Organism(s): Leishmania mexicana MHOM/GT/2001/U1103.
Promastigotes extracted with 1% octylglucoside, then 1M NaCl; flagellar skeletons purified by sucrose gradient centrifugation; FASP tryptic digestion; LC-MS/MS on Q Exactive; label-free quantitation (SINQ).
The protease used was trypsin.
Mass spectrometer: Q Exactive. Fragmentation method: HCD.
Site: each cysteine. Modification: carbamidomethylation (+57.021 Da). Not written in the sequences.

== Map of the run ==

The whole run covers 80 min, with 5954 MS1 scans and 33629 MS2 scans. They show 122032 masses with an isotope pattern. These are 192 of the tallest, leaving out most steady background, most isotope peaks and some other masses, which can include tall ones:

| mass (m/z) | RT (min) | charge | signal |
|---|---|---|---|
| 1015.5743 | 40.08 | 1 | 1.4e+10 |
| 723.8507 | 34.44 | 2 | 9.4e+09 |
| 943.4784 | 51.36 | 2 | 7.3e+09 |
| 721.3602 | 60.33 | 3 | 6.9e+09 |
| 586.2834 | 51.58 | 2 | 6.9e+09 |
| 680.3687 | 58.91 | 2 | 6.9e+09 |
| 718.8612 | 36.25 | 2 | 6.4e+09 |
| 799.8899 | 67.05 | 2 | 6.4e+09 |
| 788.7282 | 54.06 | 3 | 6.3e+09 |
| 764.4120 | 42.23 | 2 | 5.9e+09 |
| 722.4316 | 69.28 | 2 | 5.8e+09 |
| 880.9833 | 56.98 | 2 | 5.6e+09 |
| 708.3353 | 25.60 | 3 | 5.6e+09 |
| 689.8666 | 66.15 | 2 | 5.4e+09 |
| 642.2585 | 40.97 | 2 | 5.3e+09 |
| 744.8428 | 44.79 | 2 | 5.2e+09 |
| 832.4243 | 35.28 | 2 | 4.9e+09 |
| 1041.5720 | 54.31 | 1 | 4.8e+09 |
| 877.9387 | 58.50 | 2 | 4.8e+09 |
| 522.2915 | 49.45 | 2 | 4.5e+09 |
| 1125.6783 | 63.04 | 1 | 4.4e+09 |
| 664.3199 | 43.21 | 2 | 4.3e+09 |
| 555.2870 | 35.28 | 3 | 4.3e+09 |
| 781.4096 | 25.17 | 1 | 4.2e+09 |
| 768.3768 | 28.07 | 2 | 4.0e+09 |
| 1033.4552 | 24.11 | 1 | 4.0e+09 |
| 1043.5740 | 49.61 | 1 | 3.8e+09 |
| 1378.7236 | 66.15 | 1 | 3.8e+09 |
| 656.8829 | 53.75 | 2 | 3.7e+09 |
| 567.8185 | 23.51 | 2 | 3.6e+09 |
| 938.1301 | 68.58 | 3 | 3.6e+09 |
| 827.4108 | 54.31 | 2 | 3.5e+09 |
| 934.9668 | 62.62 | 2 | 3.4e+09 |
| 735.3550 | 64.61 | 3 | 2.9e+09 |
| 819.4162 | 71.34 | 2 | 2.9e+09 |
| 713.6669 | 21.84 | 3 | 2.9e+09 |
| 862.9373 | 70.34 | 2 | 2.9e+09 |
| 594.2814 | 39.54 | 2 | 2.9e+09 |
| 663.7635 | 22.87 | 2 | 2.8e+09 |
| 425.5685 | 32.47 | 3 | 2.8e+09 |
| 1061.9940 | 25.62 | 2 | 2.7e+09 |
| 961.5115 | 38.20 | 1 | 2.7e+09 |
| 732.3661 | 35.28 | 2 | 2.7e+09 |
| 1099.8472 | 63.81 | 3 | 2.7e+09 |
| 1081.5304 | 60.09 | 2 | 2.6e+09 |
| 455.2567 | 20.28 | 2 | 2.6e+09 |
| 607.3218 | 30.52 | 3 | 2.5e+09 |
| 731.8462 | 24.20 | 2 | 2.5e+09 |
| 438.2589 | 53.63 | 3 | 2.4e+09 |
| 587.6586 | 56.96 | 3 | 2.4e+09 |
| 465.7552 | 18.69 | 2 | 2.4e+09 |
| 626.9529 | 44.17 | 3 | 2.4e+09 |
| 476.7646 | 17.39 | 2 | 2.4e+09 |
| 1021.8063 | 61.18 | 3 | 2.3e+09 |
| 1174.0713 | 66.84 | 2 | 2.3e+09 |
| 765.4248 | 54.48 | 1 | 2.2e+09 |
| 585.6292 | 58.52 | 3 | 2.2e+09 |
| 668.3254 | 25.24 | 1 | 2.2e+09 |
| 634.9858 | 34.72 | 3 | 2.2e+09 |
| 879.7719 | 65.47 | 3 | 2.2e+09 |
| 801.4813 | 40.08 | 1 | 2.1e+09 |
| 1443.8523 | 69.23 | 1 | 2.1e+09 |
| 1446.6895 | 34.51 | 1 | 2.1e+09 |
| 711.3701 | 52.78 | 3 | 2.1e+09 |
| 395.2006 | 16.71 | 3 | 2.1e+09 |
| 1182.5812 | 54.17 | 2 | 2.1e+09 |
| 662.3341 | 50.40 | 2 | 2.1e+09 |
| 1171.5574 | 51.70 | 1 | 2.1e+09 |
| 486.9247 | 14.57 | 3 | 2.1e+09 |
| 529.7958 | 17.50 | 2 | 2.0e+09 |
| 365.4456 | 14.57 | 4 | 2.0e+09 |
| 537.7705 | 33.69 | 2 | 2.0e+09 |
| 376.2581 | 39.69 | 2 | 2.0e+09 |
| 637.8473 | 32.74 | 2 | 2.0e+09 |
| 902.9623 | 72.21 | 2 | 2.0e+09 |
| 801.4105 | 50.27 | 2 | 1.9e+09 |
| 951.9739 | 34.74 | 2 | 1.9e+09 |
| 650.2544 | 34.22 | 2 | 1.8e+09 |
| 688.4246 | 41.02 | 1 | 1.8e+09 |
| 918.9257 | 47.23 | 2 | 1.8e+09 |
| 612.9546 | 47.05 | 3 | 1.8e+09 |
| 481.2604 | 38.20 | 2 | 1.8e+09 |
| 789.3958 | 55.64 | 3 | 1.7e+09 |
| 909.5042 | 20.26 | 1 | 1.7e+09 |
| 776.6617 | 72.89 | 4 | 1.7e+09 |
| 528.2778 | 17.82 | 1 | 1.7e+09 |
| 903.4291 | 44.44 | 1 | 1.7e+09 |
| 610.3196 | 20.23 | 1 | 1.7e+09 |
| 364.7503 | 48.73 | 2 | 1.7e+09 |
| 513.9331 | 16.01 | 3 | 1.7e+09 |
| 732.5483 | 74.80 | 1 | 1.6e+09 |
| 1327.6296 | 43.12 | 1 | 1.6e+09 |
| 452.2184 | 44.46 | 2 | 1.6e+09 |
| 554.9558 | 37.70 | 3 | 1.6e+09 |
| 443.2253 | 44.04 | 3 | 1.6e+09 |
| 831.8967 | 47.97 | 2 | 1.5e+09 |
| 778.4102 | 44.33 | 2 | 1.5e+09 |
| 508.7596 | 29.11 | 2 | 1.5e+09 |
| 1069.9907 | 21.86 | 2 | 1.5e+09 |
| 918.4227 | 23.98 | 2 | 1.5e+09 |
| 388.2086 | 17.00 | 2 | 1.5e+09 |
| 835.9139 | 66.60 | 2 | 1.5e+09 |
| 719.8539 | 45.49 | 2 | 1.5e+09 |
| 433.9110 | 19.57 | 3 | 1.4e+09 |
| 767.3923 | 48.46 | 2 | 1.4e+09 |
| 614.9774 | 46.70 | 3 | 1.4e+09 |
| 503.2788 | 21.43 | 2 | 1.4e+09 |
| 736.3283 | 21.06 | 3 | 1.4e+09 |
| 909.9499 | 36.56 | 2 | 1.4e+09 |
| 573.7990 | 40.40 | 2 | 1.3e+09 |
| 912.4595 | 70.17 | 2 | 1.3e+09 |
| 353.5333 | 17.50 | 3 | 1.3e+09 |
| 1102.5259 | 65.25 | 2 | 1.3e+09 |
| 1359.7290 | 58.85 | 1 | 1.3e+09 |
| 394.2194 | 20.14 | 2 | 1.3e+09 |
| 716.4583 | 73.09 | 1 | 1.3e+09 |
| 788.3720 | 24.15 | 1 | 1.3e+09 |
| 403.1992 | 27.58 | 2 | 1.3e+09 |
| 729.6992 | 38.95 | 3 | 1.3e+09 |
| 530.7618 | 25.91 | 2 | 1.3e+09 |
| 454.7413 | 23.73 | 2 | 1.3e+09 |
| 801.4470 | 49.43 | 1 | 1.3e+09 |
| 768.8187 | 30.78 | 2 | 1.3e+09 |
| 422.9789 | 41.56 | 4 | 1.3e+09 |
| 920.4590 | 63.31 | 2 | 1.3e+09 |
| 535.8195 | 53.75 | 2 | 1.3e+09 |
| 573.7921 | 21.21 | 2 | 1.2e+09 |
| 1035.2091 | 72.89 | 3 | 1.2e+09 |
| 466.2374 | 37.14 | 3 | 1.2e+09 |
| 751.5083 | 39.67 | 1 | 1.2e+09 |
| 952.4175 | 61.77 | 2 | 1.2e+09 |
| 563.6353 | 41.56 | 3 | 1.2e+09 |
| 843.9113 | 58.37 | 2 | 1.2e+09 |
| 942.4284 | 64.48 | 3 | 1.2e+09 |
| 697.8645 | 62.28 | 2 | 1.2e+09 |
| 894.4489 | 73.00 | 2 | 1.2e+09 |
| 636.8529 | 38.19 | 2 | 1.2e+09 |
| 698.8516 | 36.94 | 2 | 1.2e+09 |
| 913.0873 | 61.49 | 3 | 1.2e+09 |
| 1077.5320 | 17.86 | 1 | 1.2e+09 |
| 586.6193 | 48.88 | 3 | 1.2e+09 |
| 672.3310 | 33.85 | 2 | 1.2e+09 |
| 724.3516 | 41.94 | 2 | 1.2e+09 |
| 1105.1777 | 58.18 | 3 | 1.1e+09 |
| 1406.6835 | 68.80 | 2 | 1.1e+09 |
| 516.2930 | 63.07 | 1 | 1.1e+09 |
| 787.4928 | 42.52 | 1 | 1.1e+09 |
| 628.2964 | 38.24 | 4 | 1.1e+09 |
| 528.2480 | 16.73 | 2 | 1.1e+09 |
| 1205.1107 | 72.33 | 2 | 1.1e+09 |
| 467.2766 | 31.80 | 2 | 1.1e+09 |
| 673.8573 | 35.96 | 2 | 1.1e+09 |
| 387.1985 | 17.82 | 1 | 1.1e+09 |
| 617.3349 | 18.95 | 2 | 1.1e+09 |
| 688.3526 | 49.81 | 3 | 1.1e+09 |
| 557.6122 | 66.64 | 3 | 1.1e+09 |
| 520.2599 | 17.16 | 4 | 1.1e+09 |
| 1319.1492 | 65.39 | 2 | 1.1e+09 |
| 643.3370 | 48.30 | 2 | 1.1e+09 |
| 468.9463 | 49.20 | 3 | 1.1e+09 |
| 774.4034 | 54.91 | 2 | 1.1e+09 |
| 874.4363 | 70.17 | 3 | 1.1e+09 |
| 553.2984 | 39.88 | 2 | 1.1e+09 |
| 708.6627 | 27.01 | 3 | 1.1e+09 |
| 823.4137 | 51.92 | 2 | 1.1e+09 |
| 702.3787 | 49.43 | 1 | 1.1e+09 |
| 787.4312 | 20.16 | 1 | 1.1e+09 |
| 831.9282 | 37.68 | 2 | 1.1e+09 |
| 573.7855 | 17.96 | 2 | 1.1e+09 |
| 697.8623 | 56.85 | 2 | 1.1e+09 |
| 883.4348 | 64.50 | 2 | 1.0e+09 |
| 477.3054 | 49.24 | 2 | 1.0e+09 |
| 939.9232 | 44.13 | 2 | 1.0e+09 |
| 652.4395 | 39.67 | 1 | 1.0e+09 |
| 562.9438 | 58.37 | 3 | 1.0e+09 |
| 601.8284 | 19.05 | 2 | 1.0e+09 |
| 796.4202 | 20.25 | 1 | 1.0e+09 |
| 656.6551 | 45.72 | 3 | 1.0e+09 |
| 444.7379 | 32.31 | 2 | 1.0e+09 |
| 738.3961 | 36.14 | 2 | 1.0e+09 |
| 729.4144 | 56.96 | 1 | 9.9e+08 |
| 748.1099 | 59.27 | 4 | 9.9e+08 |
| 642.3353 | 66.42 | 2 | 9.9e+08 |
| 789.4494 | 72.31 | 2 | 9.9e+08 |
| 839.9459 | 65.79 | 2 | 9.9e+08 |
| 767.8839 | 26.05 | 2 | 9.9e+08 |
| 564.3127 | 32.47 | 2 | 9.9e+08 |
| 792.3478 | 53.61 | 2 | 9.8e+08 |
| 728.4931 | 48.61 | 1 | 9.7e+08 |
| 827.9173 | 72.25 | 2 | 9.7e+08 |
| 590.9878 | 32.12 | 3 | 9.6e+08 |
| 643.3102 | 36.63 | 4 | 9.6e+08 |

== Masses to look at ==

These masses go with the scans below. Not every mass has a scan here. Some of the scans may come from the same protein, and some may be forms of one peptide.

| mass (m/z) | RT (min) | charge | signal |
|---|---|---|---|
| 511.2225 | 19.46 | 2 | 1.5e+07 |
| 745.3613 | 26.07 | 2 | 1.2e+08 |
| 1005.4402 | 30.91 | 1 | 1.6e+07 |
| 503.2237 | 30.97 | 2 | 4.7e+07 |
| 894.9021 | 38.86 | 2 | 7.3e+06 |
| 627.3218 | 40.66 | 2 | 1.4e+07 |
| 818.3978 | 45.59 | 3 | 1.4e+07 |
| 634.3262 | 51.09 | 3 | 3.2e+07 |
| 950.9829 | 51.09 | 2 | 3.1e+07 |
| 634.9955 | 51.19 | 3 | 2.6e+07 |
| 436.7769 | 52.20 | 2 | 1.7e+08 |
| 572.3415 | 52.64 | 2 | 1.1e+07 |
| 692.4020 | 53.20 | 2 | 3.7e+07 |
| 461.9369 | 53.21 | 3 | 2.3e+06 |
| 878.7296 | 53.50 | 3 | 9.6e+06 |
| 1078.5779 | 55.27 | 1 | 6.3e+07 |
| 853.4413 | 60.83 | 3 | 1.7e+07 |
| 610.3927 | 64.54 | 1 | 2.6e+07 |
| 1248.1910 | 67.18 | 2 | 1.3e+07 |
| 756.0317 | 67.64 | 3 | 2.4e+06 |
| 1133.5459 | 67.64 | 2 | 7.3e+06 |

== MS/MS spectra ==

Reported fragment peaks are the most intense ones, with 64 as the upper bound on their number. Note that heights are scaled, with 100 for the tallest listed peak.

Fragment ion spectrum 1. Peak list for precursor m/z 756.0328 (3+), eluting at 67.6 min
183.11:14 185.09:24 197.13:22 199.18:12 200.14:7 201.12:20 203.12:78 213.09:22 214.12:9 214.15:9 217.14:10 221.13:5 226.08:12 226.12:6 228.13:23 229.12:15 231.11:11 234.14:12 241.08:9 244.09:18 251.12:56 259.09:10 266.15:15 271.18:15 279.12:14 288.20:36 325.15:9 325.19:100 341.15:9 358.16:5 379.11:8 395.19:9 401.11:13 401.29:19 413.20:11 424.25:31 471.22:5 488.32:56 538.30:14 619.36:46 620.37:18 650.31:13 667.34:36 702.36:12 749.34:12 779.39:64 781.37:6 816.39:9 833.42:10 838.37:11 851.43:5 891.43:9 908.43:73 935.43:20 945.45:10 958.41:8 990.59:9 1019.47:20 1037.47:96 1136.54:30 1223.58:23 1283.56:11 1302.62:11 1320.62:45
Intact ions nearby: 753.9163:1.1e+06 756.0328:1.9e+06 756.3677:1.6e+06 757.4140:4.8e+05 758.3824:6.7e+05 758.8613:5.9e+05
Match: FMPVQVNEPSVEECMSILR with an M+1 precursor (0.99)
Assigned peaks: {"325.19": "int. PVQ", "1037.47": "y8", "908.43": "y7", "779.39": "y6", "488.32": "y4", "251.12": "a2", "619.36": "y5", "1320.62": "y11", "288.20": "y2", "667.34": "int. PVQVNE", "424.25": "int. PVQV", "1136.54": "y9", "185.09": "int. PS", "228.13": "int. VQ", "1223.58": "y10", "197.13": "int. PV", "1019.47": "y8-H2O", "201.12": "int. SI", "401.29": "y3", "244.09": "int. NE", "229.12": "int. VE", "271.18": "y2-NH3", "279.12": "b2", "538.30": "int. PVQVN", "183.11": "int. SI-H2O", "702.36": "b6", "226.08": "int. NE-H2O", "1302.62": "y11-H2O", "413.20": "int. EPSV", "259.09": "int. EE", "945.45": "b8", "241.08": "int. EE-H2O", "341.15": "int. NEP", "214.12": "int. VN", "379.11": "int. CMS", "200.14": "int. VQ-CO", "358.16": "b3-H2O", "471.22": "int. QVNE"}

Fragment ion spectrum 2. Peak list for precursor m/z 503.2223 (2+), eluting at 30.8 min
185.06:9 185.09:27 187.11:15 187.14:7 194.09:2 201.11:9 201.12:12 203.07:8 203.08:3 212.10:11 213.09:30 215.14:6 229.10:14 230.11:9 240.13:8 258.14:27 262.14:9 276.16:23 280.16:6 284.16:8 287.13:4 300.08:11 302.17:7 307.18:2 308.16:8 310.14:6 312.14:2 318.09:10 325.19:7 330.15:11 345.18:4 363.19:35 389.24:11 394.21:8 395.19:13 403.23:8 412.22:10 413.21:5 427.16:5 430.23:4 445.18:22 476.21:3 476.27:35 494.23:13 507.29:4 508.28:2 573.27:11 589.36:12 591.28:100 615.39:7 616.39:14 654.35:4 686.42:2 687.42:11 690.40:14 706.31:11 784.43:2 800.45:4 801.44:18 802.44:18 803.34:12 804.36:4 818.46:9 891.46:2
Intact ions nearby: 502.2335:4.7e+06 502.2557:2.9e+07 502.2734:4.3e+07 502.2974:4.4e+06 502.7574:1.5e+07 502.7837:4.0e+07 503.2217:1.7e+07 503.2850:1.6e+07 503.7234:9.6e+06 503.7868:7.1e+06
Match: AMPDPMTDK (0.99)
Assigned peaks: {"591.28": "y5", "363.19": "y3", "445.18": "int. DPMT", "494.23": "y4", "573.27": "y5-H2O", "330.15": "int. PMT", "706.31": "y6", "262.14": "y2", "310.14": "int. PDP", "345.18": "y3-H2O", "287.13": "y5-H2O++", "203.08": "b2", "476.21": "y4-H2O", "312.14": "int. PMT-H2O"}
Likely co-fragmented peptide: DSDALVVER (2+), giving b2 203.07, b3 318.09, y3 403.23, y5 615.39, y6 686.42, y7 801.44

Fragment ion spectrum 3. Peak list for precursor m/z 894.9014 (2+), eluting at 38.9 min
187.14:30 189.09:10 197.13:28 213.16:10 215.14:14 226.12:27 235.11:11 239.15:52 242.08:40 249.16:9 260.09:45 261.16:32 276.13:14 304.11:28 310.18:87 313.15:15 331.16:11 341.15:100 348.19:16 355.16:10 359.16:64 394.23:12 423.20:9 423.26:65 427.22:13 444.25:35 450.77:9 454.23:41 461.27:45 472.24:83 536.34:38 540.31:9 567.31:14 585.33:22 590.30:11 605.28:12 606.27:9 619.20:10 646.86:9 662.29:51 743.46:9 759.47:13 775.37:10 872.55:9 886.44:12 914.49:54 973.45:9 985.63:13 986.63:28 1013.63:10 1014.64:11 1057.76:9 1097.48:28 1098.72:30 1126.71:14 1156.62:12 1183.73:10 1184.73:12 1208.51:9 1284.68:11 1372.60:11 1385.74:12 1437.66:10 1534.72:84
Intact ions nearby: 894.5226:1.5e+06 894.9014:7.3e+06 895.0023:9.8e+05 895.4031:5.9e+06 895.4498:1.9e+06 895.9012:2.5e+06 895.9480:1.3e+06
Match: ITSDFQDDNYESLNK (0.90)
Assigned peaks: {"461.27": "y4", "444.25": "y4-NH3", "261.16": "y2", "187.14": "a2", "197.13": "b2-H2O", "1097.48": "y9", "215.14": "b2", "1372.60": "y11", "590.30": "y5", "1208.51": "y10-NH3"}

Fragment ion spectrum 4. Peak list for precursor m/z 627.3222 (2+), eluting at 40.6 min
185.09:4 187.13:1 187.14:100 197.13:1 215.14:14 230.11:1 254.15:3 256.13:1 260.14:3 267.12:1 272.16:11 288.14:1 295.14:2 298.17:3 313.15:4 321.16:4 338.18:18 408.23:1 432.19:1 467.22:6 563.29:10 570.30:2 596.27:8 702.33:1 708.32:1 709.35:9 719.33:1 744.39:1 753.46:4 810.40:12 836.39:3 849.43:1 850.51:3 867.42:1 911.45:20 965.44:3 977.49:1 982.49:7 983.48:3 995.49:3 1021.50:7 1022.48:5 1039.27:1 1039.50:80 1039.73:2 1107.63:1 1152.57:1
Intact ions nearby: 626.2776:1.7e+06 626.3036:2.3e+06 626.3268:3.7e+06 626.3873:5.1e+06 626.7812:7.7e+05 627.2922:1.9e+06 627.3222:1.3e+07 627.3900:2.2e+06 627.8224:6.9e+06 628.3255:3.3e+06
Match: TIGATTLEEYR (0.99)
Assigned peaks: {"187.14": "a2", "1039.50": "y9", "911.45": "y7", "338.18": "y2", "215.14": "b2", "810.40": "y6", "272.16": "b3", "709.35": "y5", "596.27": "y4", "1021.50": "y9-H2O", "982.49": "y8", "467.22": "y3", "1022.48": "y9-NH3", "321.16": "y2-NH3", "254.15": "b3-H2O", "197.13": "b2-H2O", "230.11": "int. GAT"}

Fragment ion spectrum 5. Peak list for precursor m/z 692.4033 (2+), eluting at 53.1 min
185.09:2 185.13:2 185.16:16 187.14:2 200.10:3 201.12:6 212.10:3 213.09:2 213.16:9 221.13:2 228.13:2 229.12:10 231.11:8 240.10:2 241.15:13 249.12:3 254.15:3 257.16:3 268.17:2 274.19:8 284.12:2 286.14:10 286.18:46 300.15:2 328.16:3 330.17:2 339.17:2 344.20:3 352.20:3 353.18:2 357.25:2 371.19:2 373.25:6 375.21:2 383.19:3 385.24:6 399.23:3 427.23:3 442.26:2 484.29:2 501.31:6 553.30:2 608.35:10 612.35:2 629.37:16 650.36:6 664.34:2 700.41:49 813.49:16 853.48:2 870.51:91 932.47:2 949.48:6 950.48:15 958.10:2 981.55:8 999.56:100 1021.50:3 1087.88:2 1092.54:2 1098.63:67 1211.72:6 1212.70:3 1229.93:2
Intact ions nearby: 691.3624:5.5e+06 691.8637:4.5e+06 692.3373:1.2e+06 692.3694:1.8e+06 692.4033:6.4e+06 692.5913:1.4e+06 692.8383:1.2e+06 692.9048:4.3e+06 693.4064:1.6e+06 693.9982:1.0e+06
Match: TAIVEGIAQQVVR (0.99)
Assigned peaks: {"999.56": "y9", "870.51": "y8", "1098.63": "y10", "700.41": "y6", "286.18": "b3", "813.49": "y7", "629.37": "y5", "185.16": "int. IV-CO", "229.12": "int. VE", "286.14": "int. VEG", "213.16": "int. IV", "981.55": "y9-H2O", "274.19": "y2", "1211.72": "y11", "501.31": "y4", "373.25": "y3", "201.12": "int. VE-CO", "385.24": "b4", "328.16": "int. AQQ", "427.23": "int. AQQV", "399.23": "int. IVEG", "200.10": "int. AQ", "257.16": "y2-NH3", "612.35": "y5-NH3", "357.25": "a4", "185.13": "int. AI", "300.15": "int. EGI", "484.29": "y4-NH3", "371.19": "int. EGIA", "228.13": "int. QV", "553.30": "b6-H2O", "268.17": "b3-H2O"}

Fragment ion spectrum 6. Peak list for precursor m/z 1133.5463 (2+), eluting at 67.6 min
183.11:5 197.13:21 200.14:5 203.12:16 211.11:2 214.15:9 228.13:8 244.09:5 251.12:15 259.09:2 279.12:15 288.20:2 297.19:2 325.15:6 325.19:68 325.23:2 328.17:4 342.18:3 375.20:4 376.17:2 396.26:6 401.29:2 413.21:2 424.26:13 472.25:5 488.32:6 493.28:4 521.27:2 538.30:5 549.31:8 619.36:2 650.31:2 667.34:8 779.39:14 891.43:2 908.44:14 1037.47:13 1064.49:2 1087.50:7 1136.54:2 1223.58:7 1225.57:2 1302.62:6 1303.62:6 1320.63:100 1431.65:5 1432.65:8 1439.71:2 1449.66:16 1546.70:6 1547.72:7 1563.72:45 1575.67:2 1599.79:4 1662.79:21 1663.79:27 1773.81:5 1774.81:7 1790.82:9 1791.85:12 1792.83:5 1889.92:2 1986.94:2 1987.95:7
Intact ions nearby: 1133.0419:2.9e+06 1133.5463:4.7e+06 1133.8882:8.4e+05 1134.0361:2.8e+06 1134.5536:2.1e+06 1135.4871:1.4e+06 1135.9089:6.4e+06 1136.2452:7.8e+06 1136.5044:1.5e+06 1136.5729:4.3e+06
Match: FMPVQVNEPSVEECMSILR with an M+1 precursor (0.99)
Assigned peaks: {"1320.63": "y11", "325.19": "int. PVQ", "1563.72": "y13", "1663.79": "y14 13C", "197.13": "int. PV", "1662.79": "y14", "1449.66": "y12", "279.12": "b2", "251.12": "a2", "908.44": "y7", "779.39": "y6", "424.26": "int. PVQV", "1037.47": "y8", "1790.82": "y15", "228.13": "int. VQ", "1432.65": "y12-NH3", "1223.58": "y10", "1774.81": "y15-NH3 13C", "1987.95": "y17 13C", "1303.62": "y11-NH3", "1546.70": "y13-NH3", "1302.62": "y11-H2O", "488.32": "y4", "1431.65": "y12-H2O", "1773.81": "y15-NH3", "200.14": "int. VQ-CO", "538.30": "int. PVQVN", "244.09": "int. NE", "328.17": "int. MPV", "342.18": "int. QVN", "288.20": "y2", "376.17": "b3", "413.21": "int. EPSV", "401.29": "y3", "1986.94": "y17", "1889.92": "y16", "259.09": "int. EE", "619.36": "y5", "1136.54": "y9"}

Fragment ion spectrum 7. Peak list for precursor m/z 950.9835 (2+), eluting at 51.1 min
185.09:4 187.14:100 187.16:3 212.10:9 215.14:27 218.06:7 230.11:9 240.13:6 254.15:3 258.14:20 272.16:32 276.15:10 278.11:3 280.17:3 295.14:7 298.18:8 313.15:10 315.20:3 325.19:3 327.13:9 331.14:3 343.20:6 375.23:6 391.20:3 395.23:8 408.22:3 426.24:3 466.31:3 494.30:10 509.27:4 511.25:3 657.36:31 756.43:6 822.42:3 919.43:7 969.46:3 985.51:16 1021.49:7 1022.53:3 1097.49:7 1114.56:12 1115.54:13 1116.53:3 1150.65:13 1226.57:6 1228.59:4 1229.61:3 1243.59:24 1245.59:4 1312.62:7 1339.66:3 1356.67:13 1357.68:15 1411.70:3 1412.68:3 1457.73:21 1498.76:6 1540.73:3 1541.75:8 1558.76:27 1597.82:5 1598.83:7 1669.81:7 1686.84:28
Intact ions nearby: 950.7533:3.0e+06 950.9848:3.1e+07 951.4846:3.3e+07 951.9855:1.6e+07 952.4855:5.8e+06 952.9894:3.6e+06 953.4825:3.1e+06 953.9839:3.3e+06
Against scan 4, this peptide measures about 647.32 Da heavier. The peaks in common include that scan's b2 and b3. Shifted by that mass: scan 4's y2 to 985.51 (y7 here), y3 to 1114.56 (y8 here), y4 to 1243.59 (y9 here), y5 to 1356.67 (y10 here), y6 to 1457.73 (y11 here).
Match: TIGATTLEEYRQYVEK (0.99)
Assigned peaks: {"187.14": "a2", "272.16": "b3", "1686.84": "y14", "1558.76": "y12", "215.14": "b2", "1243.59": "y9", "1457.73": "y11", "258.14": "y2-H2O", "985.51": "y7", "1357.68": "y10 13C", "1356.67": "y10", "1114.56": "y8", "276.15": "y2", "230.11": "int. GAT", "212.10": "int. GAT-H2O", "1541.75": "y12-NH3", "1669.81": "y14-NH3", "1226.57": "y9-NH3", "375.23": "y3", "343.20": "b4", "325.19": "b4-H2O", "391.20": "int. QYV", "315.20": "a4", "426.24": "b5-H2O", "254.15": "b3-H2O", "1540.73": "y12-H2O", "1339.66": "y10-NH3"}

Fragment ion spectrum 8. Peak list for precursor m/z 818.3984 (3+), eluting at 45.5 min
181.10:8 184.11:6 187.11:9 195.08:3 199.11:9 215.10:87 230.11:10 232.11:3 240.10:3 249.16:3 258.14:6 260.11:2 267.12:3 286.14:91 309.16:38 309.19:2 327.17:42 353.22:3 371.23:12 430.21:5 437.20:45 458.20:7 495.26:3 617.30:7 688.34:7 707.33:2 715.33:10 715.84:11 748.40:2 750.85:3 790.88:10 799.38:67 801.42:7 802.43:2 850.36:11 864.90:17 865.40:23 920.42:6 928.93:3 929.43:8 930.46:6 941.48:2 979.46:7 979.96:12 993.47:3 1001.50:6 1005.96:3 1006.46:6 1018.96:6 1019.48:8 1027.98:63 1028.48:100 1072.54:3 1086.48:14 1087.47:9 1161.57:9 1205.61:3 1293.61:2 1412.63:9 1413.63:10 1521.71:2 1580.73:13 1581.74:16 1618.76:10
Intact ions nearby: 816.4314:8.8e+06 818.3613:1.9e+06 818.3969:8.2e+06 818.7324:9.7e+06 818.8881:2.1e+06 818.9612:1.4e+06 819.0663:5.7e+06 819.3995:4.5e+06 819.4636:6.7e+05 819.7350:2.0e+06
Match: VDAIPTQMPAPTQPRPNSDMMR (0.99)
Assigned peaks: {"1028.48": "y18++ 13C", "286.14": "b3", "215.10": "b2", "799.38": "y14++", "1027.98": "y18++", "437.20": "y3", "327.17": "int. PTQ", "309.16": "int. PTQ-H2O", "865.40": "y15++ 13C", "864.90": "y15++", "1581.74": "y14-NH3 13C", "1086.48": "y9-NH3", "1580.73": "y14-NH3", "979.96": "y17++ 13C", "715.84": "y12++ 13C", "850.36": "y7", "715.33": "y12++", "230.11": "int. TQ", "790.88": "y14-NH3++", "1413.63": "y12-NH3 13C", "187.11": "a2", "199.11": "int. PT", "1412.63": "y12-NH3", "1019.48": "y18-NH3++", "181.10": "int. PT-H2O", "458.20": "int. PTQM", "979.46": "y17++", "258.14": "a3", "1006.46": "y8", "920.42": "y16-NH3++", "928.93": "y16++", "750.85": "y13++", "232.11": "int. QM-CO", "495.26": "int. PAPTQ", "260.11": "int. QM"}

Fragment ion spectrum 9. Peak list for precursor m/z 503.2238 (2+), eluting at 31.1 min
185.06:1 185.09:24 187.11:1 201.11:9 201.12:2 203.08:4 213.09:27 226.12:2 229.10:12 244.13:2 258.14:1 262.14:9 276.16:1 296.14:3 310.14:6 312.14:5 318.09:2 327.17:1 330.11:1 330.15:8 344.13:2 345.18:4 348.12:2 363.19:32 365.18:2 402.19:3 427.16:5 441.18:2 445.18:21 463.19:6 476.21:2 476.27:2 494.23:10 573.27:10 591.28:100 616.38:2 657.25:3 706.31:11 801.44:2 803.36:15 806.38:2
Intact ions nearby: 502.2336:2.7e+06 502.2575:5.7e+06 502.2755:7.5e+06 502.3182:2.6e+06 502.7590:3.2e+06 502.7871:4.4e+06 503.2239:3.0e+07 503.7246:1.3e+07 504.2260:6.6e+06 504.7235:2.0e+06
Same precursor as scan 2 and at about the same time. The peaks in common include scan 2's b2, y2, y3, y4, y5 and y6.
Match: AMPDPMTDK (0.99)
Assigned peaks: {"591.28": "y5", "363.19": "y3", "213.09": "int. PD", "185.09": "int. PD-CO", "445.18": "int. DPMT", "803.36": "y7", "229.10": "int. MP", "706.31": "y6", "573.27": "y5-H2O", "494.23": "y4", "262.14": "y2", "201.11": "int. MP-CO", "330.15": "int. PMT", "310.14": "int. PDP", "312.14": "int. PMT-H2O", "345.18": "y3-H2O", "203.08": "b2", "402.19": "y7++", "657.25": "int. PDPMTD", "296.14": "y5++", "344.13": "int. MPD", "244.13": "y2-H2O", "476.21": "y4-H2O", "441.18": "int. MPDP", "348.12": "int. MTD", "330.11": "int. MTD-H2O"}

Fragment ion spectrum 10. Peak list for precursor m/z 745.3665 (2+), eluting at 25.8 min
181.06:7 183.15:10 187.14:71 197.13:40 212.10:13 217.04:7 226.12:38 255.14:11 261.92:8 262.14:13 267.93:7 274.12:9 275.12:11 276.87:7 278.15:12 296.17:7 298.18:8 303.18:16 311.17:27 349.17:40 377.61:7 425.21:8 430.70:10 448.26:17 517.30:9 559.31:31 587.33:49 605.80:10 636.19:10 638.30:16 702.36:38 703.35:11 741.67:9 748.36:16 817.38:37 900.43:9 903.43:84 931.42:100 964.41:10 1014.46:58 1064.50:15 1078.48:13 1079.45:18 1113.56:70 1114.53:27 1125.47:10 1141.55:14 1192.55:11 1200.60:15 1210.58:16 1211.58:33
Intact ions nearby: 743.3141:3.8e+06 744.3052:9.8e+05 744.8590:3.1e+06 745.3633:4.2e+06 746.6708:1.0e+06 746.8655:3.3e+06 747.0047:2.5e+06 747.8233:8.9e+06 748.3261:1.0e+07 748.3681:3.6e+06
Match: VRGICCGGAPLSDK (0.55); else another sequence or form (0.45)
Assigned peaks: {"931.42": "b9", "903.43": "a9", "1113.56": "a11", "349.17": "y3", "226.12": "int. GAP", "1211.58": "b12-NH3", "559.31": "y5", "1210.58": "b12-H2O", "1141.55": "b11", "262.14": "y2", "605.80": "b12-H2O++", "430.70": "b8++", "298.18": "int. PLS", "296.17": "b3-NH3"}

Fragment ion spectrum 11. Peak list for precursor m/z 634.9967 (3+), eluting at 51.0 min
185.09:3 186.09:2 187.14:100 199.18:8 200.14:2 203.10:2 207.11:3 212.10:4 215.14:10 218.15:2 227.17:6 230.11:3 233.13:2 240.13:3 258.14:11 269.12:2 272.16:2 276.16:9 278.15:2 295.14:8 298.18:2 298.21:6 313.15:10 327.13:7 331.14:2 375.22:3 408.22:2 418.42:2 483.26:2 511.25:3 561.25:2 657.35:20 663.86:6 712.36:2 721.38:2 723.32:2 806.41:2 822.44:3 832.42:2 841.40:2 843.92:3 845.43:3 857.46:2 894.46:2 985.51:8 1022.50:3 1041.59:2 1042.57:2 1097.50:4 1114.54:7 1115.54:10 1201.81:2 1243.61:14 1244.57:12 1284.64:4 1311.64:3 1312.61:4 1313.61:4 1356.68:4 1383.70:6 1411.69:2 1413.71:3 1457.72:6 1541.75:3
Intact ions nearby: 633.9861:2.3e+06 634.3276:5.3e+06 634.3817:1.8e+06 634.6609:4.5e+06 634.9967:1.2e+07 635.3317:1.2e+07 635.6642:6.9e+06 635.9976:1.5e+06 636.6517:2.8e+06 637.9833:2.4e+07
Match: TIGATTLEEYRQYVEK with an M+2 precursor (0.99)
Assigned peaks: {"187.14": "a2", "1243.61": "y9", "258.14": "y2-H2O", "215.14": "b2", "1115.54": "y8 13C", "276.16": "y2", "985.51": "y7", "1114.54": "y8", "1457.72": "y11", "212.10": "int. GAT-H2O", "1356.68": "y10", "185.09": "int. TT-H2O", "1541.75": "y12-NH3", "230.11": "int. GAT", "822.44": "y6", "375.22": "y3", "843.92": "y14++", "806.41": "y13-H2O++", "203.10": "int. TT", "272.16": "b3"}

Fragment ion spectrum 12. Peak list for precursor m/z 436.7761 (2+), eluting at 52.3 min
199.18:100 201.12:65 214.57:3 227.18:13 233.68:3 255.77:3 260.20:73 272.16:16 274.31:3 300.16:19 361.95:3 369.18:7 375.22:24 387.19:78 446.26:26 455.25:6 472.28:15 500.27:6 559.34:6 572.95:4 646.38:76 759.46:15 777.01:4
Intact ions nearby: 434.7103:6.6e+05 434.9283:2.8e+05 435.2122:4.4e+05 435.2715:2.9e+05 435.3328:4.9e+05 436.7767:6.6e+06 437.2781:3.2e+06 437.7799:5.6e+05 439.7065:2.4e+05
Match: LISLADIK (0.99)
Assigned peaks: {"199.18": "a2", "387.19": "int. SLAD", "646.38": "y6", "260.20": "y2", "201.12": "int. IS", "446.26": "y4", "375.22": "y3", "300.16": "int. LAD", "272.16": "int. SLA", "759.46": "y7", "227.18": "b2", "559.34": "y5"}

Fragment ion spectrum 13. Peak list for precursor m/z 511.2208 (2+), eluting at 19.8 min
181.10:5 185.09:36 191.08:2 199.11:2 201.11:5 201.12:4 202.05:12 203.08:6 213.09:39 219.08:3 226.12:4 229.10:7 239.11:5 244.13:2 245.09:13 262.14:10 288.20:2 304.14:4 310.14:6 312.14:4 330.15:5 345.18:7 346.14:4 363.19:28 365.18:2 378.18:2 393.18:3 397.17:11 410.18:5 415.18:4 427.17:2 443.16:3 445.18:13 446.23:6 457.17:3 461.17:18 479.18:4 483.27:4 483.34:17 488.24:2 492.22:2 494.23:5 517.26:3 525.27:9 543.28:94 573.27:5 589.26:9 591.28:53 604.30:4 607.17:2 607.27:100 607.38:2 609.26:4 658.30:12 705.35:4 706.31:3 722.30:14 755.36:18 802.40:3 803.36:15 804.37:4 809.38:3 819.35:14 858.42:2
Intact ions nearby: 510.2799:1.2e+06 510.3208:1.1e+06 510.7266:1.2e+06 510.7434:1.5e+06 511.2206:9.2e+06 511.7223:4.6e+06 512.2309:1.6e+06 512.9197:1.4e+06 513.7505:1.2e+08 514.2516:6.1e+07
Relative to scan 9, the neutral mass is about 15.99 Da heavier. Shared peaks include scan 9's b2, y2 and y3. Moved by the same mass, divided by the ion's charge: that scan's y5 to 607.27, y5++ to 304.14, y6 to 722.30, y7 to 819.35, y7++ to 410.18.
Match: AMPDPM(ox)TDK (0.95)
Assigned peaks: {"607.27": "y5", "543.28": "y5-CH4SO", "363.19": "y3", "755.36": "y7-CH4SO", "461.17": "int. DPM(ox)T", "722.30": "y6", "819.35": "y7", "658.30": "y6-CH4SO", "262.14": "y2", "589.26": "y5-H2O", "345.18": "y3-H2O", "203.08": "b2", "310.14": "int. PDP", "410.18": "y7++", "346.14": "int. PM(ox)T", "304.14": "y5++", "457.17": "int. PDPM(ox)", "244.13": "y2-H2O", "378.18": "y7-CH4SO++", "492.22": "y4-H2O"}

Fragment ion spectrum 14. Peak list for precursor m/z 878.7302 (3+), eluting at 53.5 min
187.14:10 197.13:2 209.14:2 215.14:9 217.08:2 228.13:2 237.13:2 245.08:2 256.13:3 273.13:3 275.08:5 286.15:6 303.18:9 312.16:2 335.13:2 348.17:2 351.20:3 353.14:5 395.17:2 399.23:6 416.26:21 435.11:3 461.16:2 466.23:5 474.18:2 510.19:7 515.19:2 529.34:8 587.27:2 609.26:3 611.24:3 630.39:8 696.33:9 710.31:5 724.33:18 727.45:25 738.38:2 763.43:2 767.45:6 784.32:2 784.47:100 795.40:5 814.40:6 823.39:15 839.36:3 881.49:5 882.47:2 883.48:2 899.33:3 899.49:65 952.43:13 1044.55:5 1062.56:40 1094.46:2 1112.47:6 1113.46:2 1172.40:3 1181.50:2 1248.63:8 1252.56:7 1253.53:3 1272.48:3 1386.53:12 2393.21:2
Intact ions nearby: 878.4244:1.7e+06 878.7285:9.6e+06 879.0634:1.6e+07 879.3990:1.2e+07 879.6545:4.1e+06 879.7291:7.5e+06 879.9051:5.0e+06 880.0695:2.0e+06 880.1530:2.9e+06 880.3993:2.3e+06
Match: LTDEQHVECCNWYDGPTILQR (0.99)
Assigned peaks: {"784.47": "y7", "899.49": "y8", "1062.56": "y9", "727.45": "y6", "416.26": "y3", "724.33": "b6", "823.39": "b7", "952.43": "b8", "1386.53": "b11", "187.14": "a2", "696.33": "a6", "303.18": "y2", "215.14": "b2", "529.34": "y4", "630.39": "y5", "1248.63": "y10", "510.19": "int. DEQH", "1112.47": "b9", "399.23": "y3-NH3", "286.15": "y2-NH3", "767.45": "y7-NH3", "795.40": "a7", "275.08": "int. CN", "881.49": "y8-H2O", "1044.55": "y9-H2O", "256.13": "int. GPT", "1272.48": "b10", "435.11": "int. CCN", "217.08": "int. TD", "245.08": "int. DE", "395.17": "int. EQH", "209.14": "int. HV-CO", "237.13": "int. HV", "312.16": "b3-H2O", "882.47": "y8-NH3", "461.16": "int. CNW", "587.27": "b5", "1094.46": "b9-H2O", "197.13": "b2-H2O", "474.18": "int. TDEQ"}

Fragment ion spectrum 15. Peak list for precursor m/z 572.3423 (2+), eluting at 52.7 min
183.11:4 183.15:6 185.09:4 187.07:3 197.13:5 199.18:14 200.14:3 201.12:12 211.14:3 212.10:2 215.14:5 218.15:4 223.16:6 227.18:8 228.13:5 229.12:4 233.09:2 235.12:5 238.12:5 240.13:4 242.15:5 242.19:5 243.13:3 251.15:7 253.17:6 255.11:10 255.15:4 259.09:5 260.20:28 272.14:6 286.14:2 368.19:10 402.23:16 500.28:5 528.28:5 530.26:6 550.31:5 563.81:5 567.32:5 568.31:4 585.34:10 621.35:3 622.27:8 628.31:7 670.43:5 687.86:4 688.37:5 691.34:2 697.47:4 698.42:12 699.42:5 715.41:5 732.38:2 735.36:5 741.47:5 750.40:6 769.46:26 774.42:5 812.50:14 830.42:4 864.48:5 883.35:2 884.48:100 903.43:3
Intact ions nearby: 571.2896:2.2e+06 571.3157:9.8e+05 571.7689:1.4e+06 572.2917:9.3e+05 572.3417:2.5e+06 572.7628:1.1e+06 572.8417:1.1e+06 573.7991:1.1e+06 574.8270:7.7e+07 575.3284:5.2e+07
Match: DRLISLADIK (0.98)
Assigned peaks: {"884.48": "b8", "260.20": "y2", "769.46": "b7", "199.18": "int. LI-CO", "201.12": "int. IS", "698.42": "b6", "255.11": "b2-NH3", "585.34": "b5", "368.19": "b3-NH3", "227.18": "int. LI", "272.14": "b2", "567.32": "b5-H2O", "670.43": "a6", "242.19": "y2-H2O", "741.47": "a7", "183.11": "int. IS-H2O", "568.31": "b5-NH3", "229.12": "int. DI", "187.07": "int. AD"}

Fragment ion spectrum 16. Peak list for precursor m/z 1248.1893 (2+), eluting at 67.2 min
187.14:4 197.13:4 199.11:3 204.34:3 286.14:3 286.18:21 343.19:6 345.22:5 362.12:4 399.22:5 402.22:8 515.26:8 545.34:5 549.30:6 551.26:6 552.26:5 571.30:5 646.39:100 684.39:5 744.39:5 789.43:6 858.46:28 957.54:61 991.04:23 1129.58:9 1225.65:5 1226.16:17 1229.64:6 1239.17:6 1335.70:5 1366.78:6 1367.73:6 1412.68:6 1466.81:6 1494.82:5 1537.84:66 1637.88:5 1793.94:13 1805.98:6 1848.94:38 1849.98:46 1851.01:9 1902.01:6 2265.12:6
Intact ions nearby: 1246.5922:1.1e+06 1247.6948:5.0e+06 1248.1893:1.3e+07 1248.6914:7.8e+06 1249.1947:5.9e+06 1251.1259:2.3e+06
Match: TAIVEGIAQQVVRGDVPDTLSGIR with an M+1 precursor (0.90)
Assigned peaks: {"646.39": "y6", "1537.84": "b15", "957.54": "y9", "858.46": "y8", "991.04": "y19++", "286.18": "b3", "1793.94": "y17-NH3", "1129.58": "y11", "1466.81": "y14-NH3", "1239.17": "parent-NH3++", "1367.73": "y13-NH3", "545.34": "y5", "345.22": "y3", "744.39": "y7-NH3", "399.22": "int. IVEG", "571.30": "b6", "684.39": "b7", "197.13": "int. VP", "286.14": "int. VEG"}

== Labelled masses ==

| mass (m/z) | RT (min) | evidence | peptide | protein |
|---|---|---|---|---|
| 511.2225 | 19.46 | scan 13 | AMPDPM(ox)TDK | EF-hand domain-containing protein (E9AX01) |
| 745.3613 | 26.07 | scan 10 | VRGICCGGAPLSDK (uncertain) | Fatty acyl CoA syntetase 1 (E9AJD4), if the peptide is right |
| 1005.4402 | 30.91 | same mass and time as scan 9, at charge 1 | AMPDPMTDK | EF-hand domain-containing protein (E9AX01) |
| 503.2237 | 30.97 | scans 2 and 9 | AMPDPMTDK | EF-hand domain-containing protein (E9AX01) |
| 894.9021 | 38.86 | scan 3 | ITSDFQDDNYESLNK | ATP-dependent Clp protease subunit, heat shock protein 100 (HSP100) (E9ALU6) |
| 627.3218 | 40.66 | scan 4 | TIGATTLEEYR | ATP-dependent Clp protease subunit, heat shock protein 100 (HSP100) (E9ALU6) |
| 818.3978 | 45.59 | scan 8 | VDAIPTQMPAPTQPRPNSDMMR | ATP-dependent Clp protease subunit, heat shock protein 100 (HSP100) (E9ALU6) |
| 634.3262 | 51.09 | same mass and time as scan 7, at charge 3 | TIGATTLEEYRQYVEK | ATP-dependent Clp protease subunit, heat shock protein 100 (HSP100) (E9ALU6) |
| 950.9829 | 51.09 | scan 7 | TIGATTLEEYRQYVEK | ATP-dependent Clp protease subunit, heat shock protein 100 (HSP100) (E9ALU6) |
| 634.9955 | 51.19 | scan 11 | TIGATTLEEYRQYVEK with an M+2 precursor | ATP-dependent Clp protease subunit, heat shock protein 100 (HSP100) (E9ALU6) |
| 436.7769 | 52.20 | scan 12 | LISLADIK | EF-hand domain-containing protein (E9AX01) |
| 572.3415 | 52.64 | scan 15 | DRLISLADIK | EF-hand domain-containing protein (E9AX01) |
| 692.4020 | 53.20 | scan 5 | TAIVEGIAQQVVR | ATP-dependent Clp protease subunit, heat shock protein 100 (HSP100) (E9ALU6) |
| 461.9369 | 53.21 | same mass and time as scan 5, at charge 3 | TAIVEGIAQQVVR | ATP-dependent Clp protease subunit, heat shock protein 100 (HSP100) (E9ALU6) |
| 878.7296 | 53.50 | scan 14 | LTDEQHVECCNWYDGPTILQR | Fatty acyl CoA syntetase 1 (E9AJD4) |
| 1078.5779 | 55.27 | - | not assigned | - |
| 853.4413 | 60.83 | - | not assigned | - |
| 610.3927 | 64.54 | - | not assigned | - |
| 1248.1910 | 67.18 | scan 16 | TAIVEGIAQQVVRGDVPDTLSGIR with an M+1 precursor | ATP-dependent Clp protease subunit, heat shock protein 100 (HSP100) (E9ALU6) |
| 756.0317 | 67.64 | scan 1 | FMPVQVNEPSVEECMSILR with an M+1 precursor | ATP-dependent Clp protease subunit, heat shock protein 100 (HSP100) (E9ALU6) |
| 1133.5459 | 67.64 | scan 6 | FMPVQVNEPSVEECMSILR with an M+1 precursor | ATP-dependent Clp protease subunit, heat shock protein 100 (HSP100) (E9ALU6) |

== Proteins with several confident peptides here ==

- Scans 1, 3, 4, 5, 6, 7, 8, 11 and 16: 7 peptides of ATP-dependent Clp protease subunit, heat shock protein 100 (HSP100) (LMXM_08_29_1270, E9ALU6). These scans cover residues 68-89, 148-162, 212-235, 309-324 and 332-350 of its 865 residues.
- Scans 2, 9, 12, 13 and 15: 3 peptides of EF-hand domain-containing protein (LMXM_24_1560, E9AX01). These scans cover residues 553-571 of its 600 residues.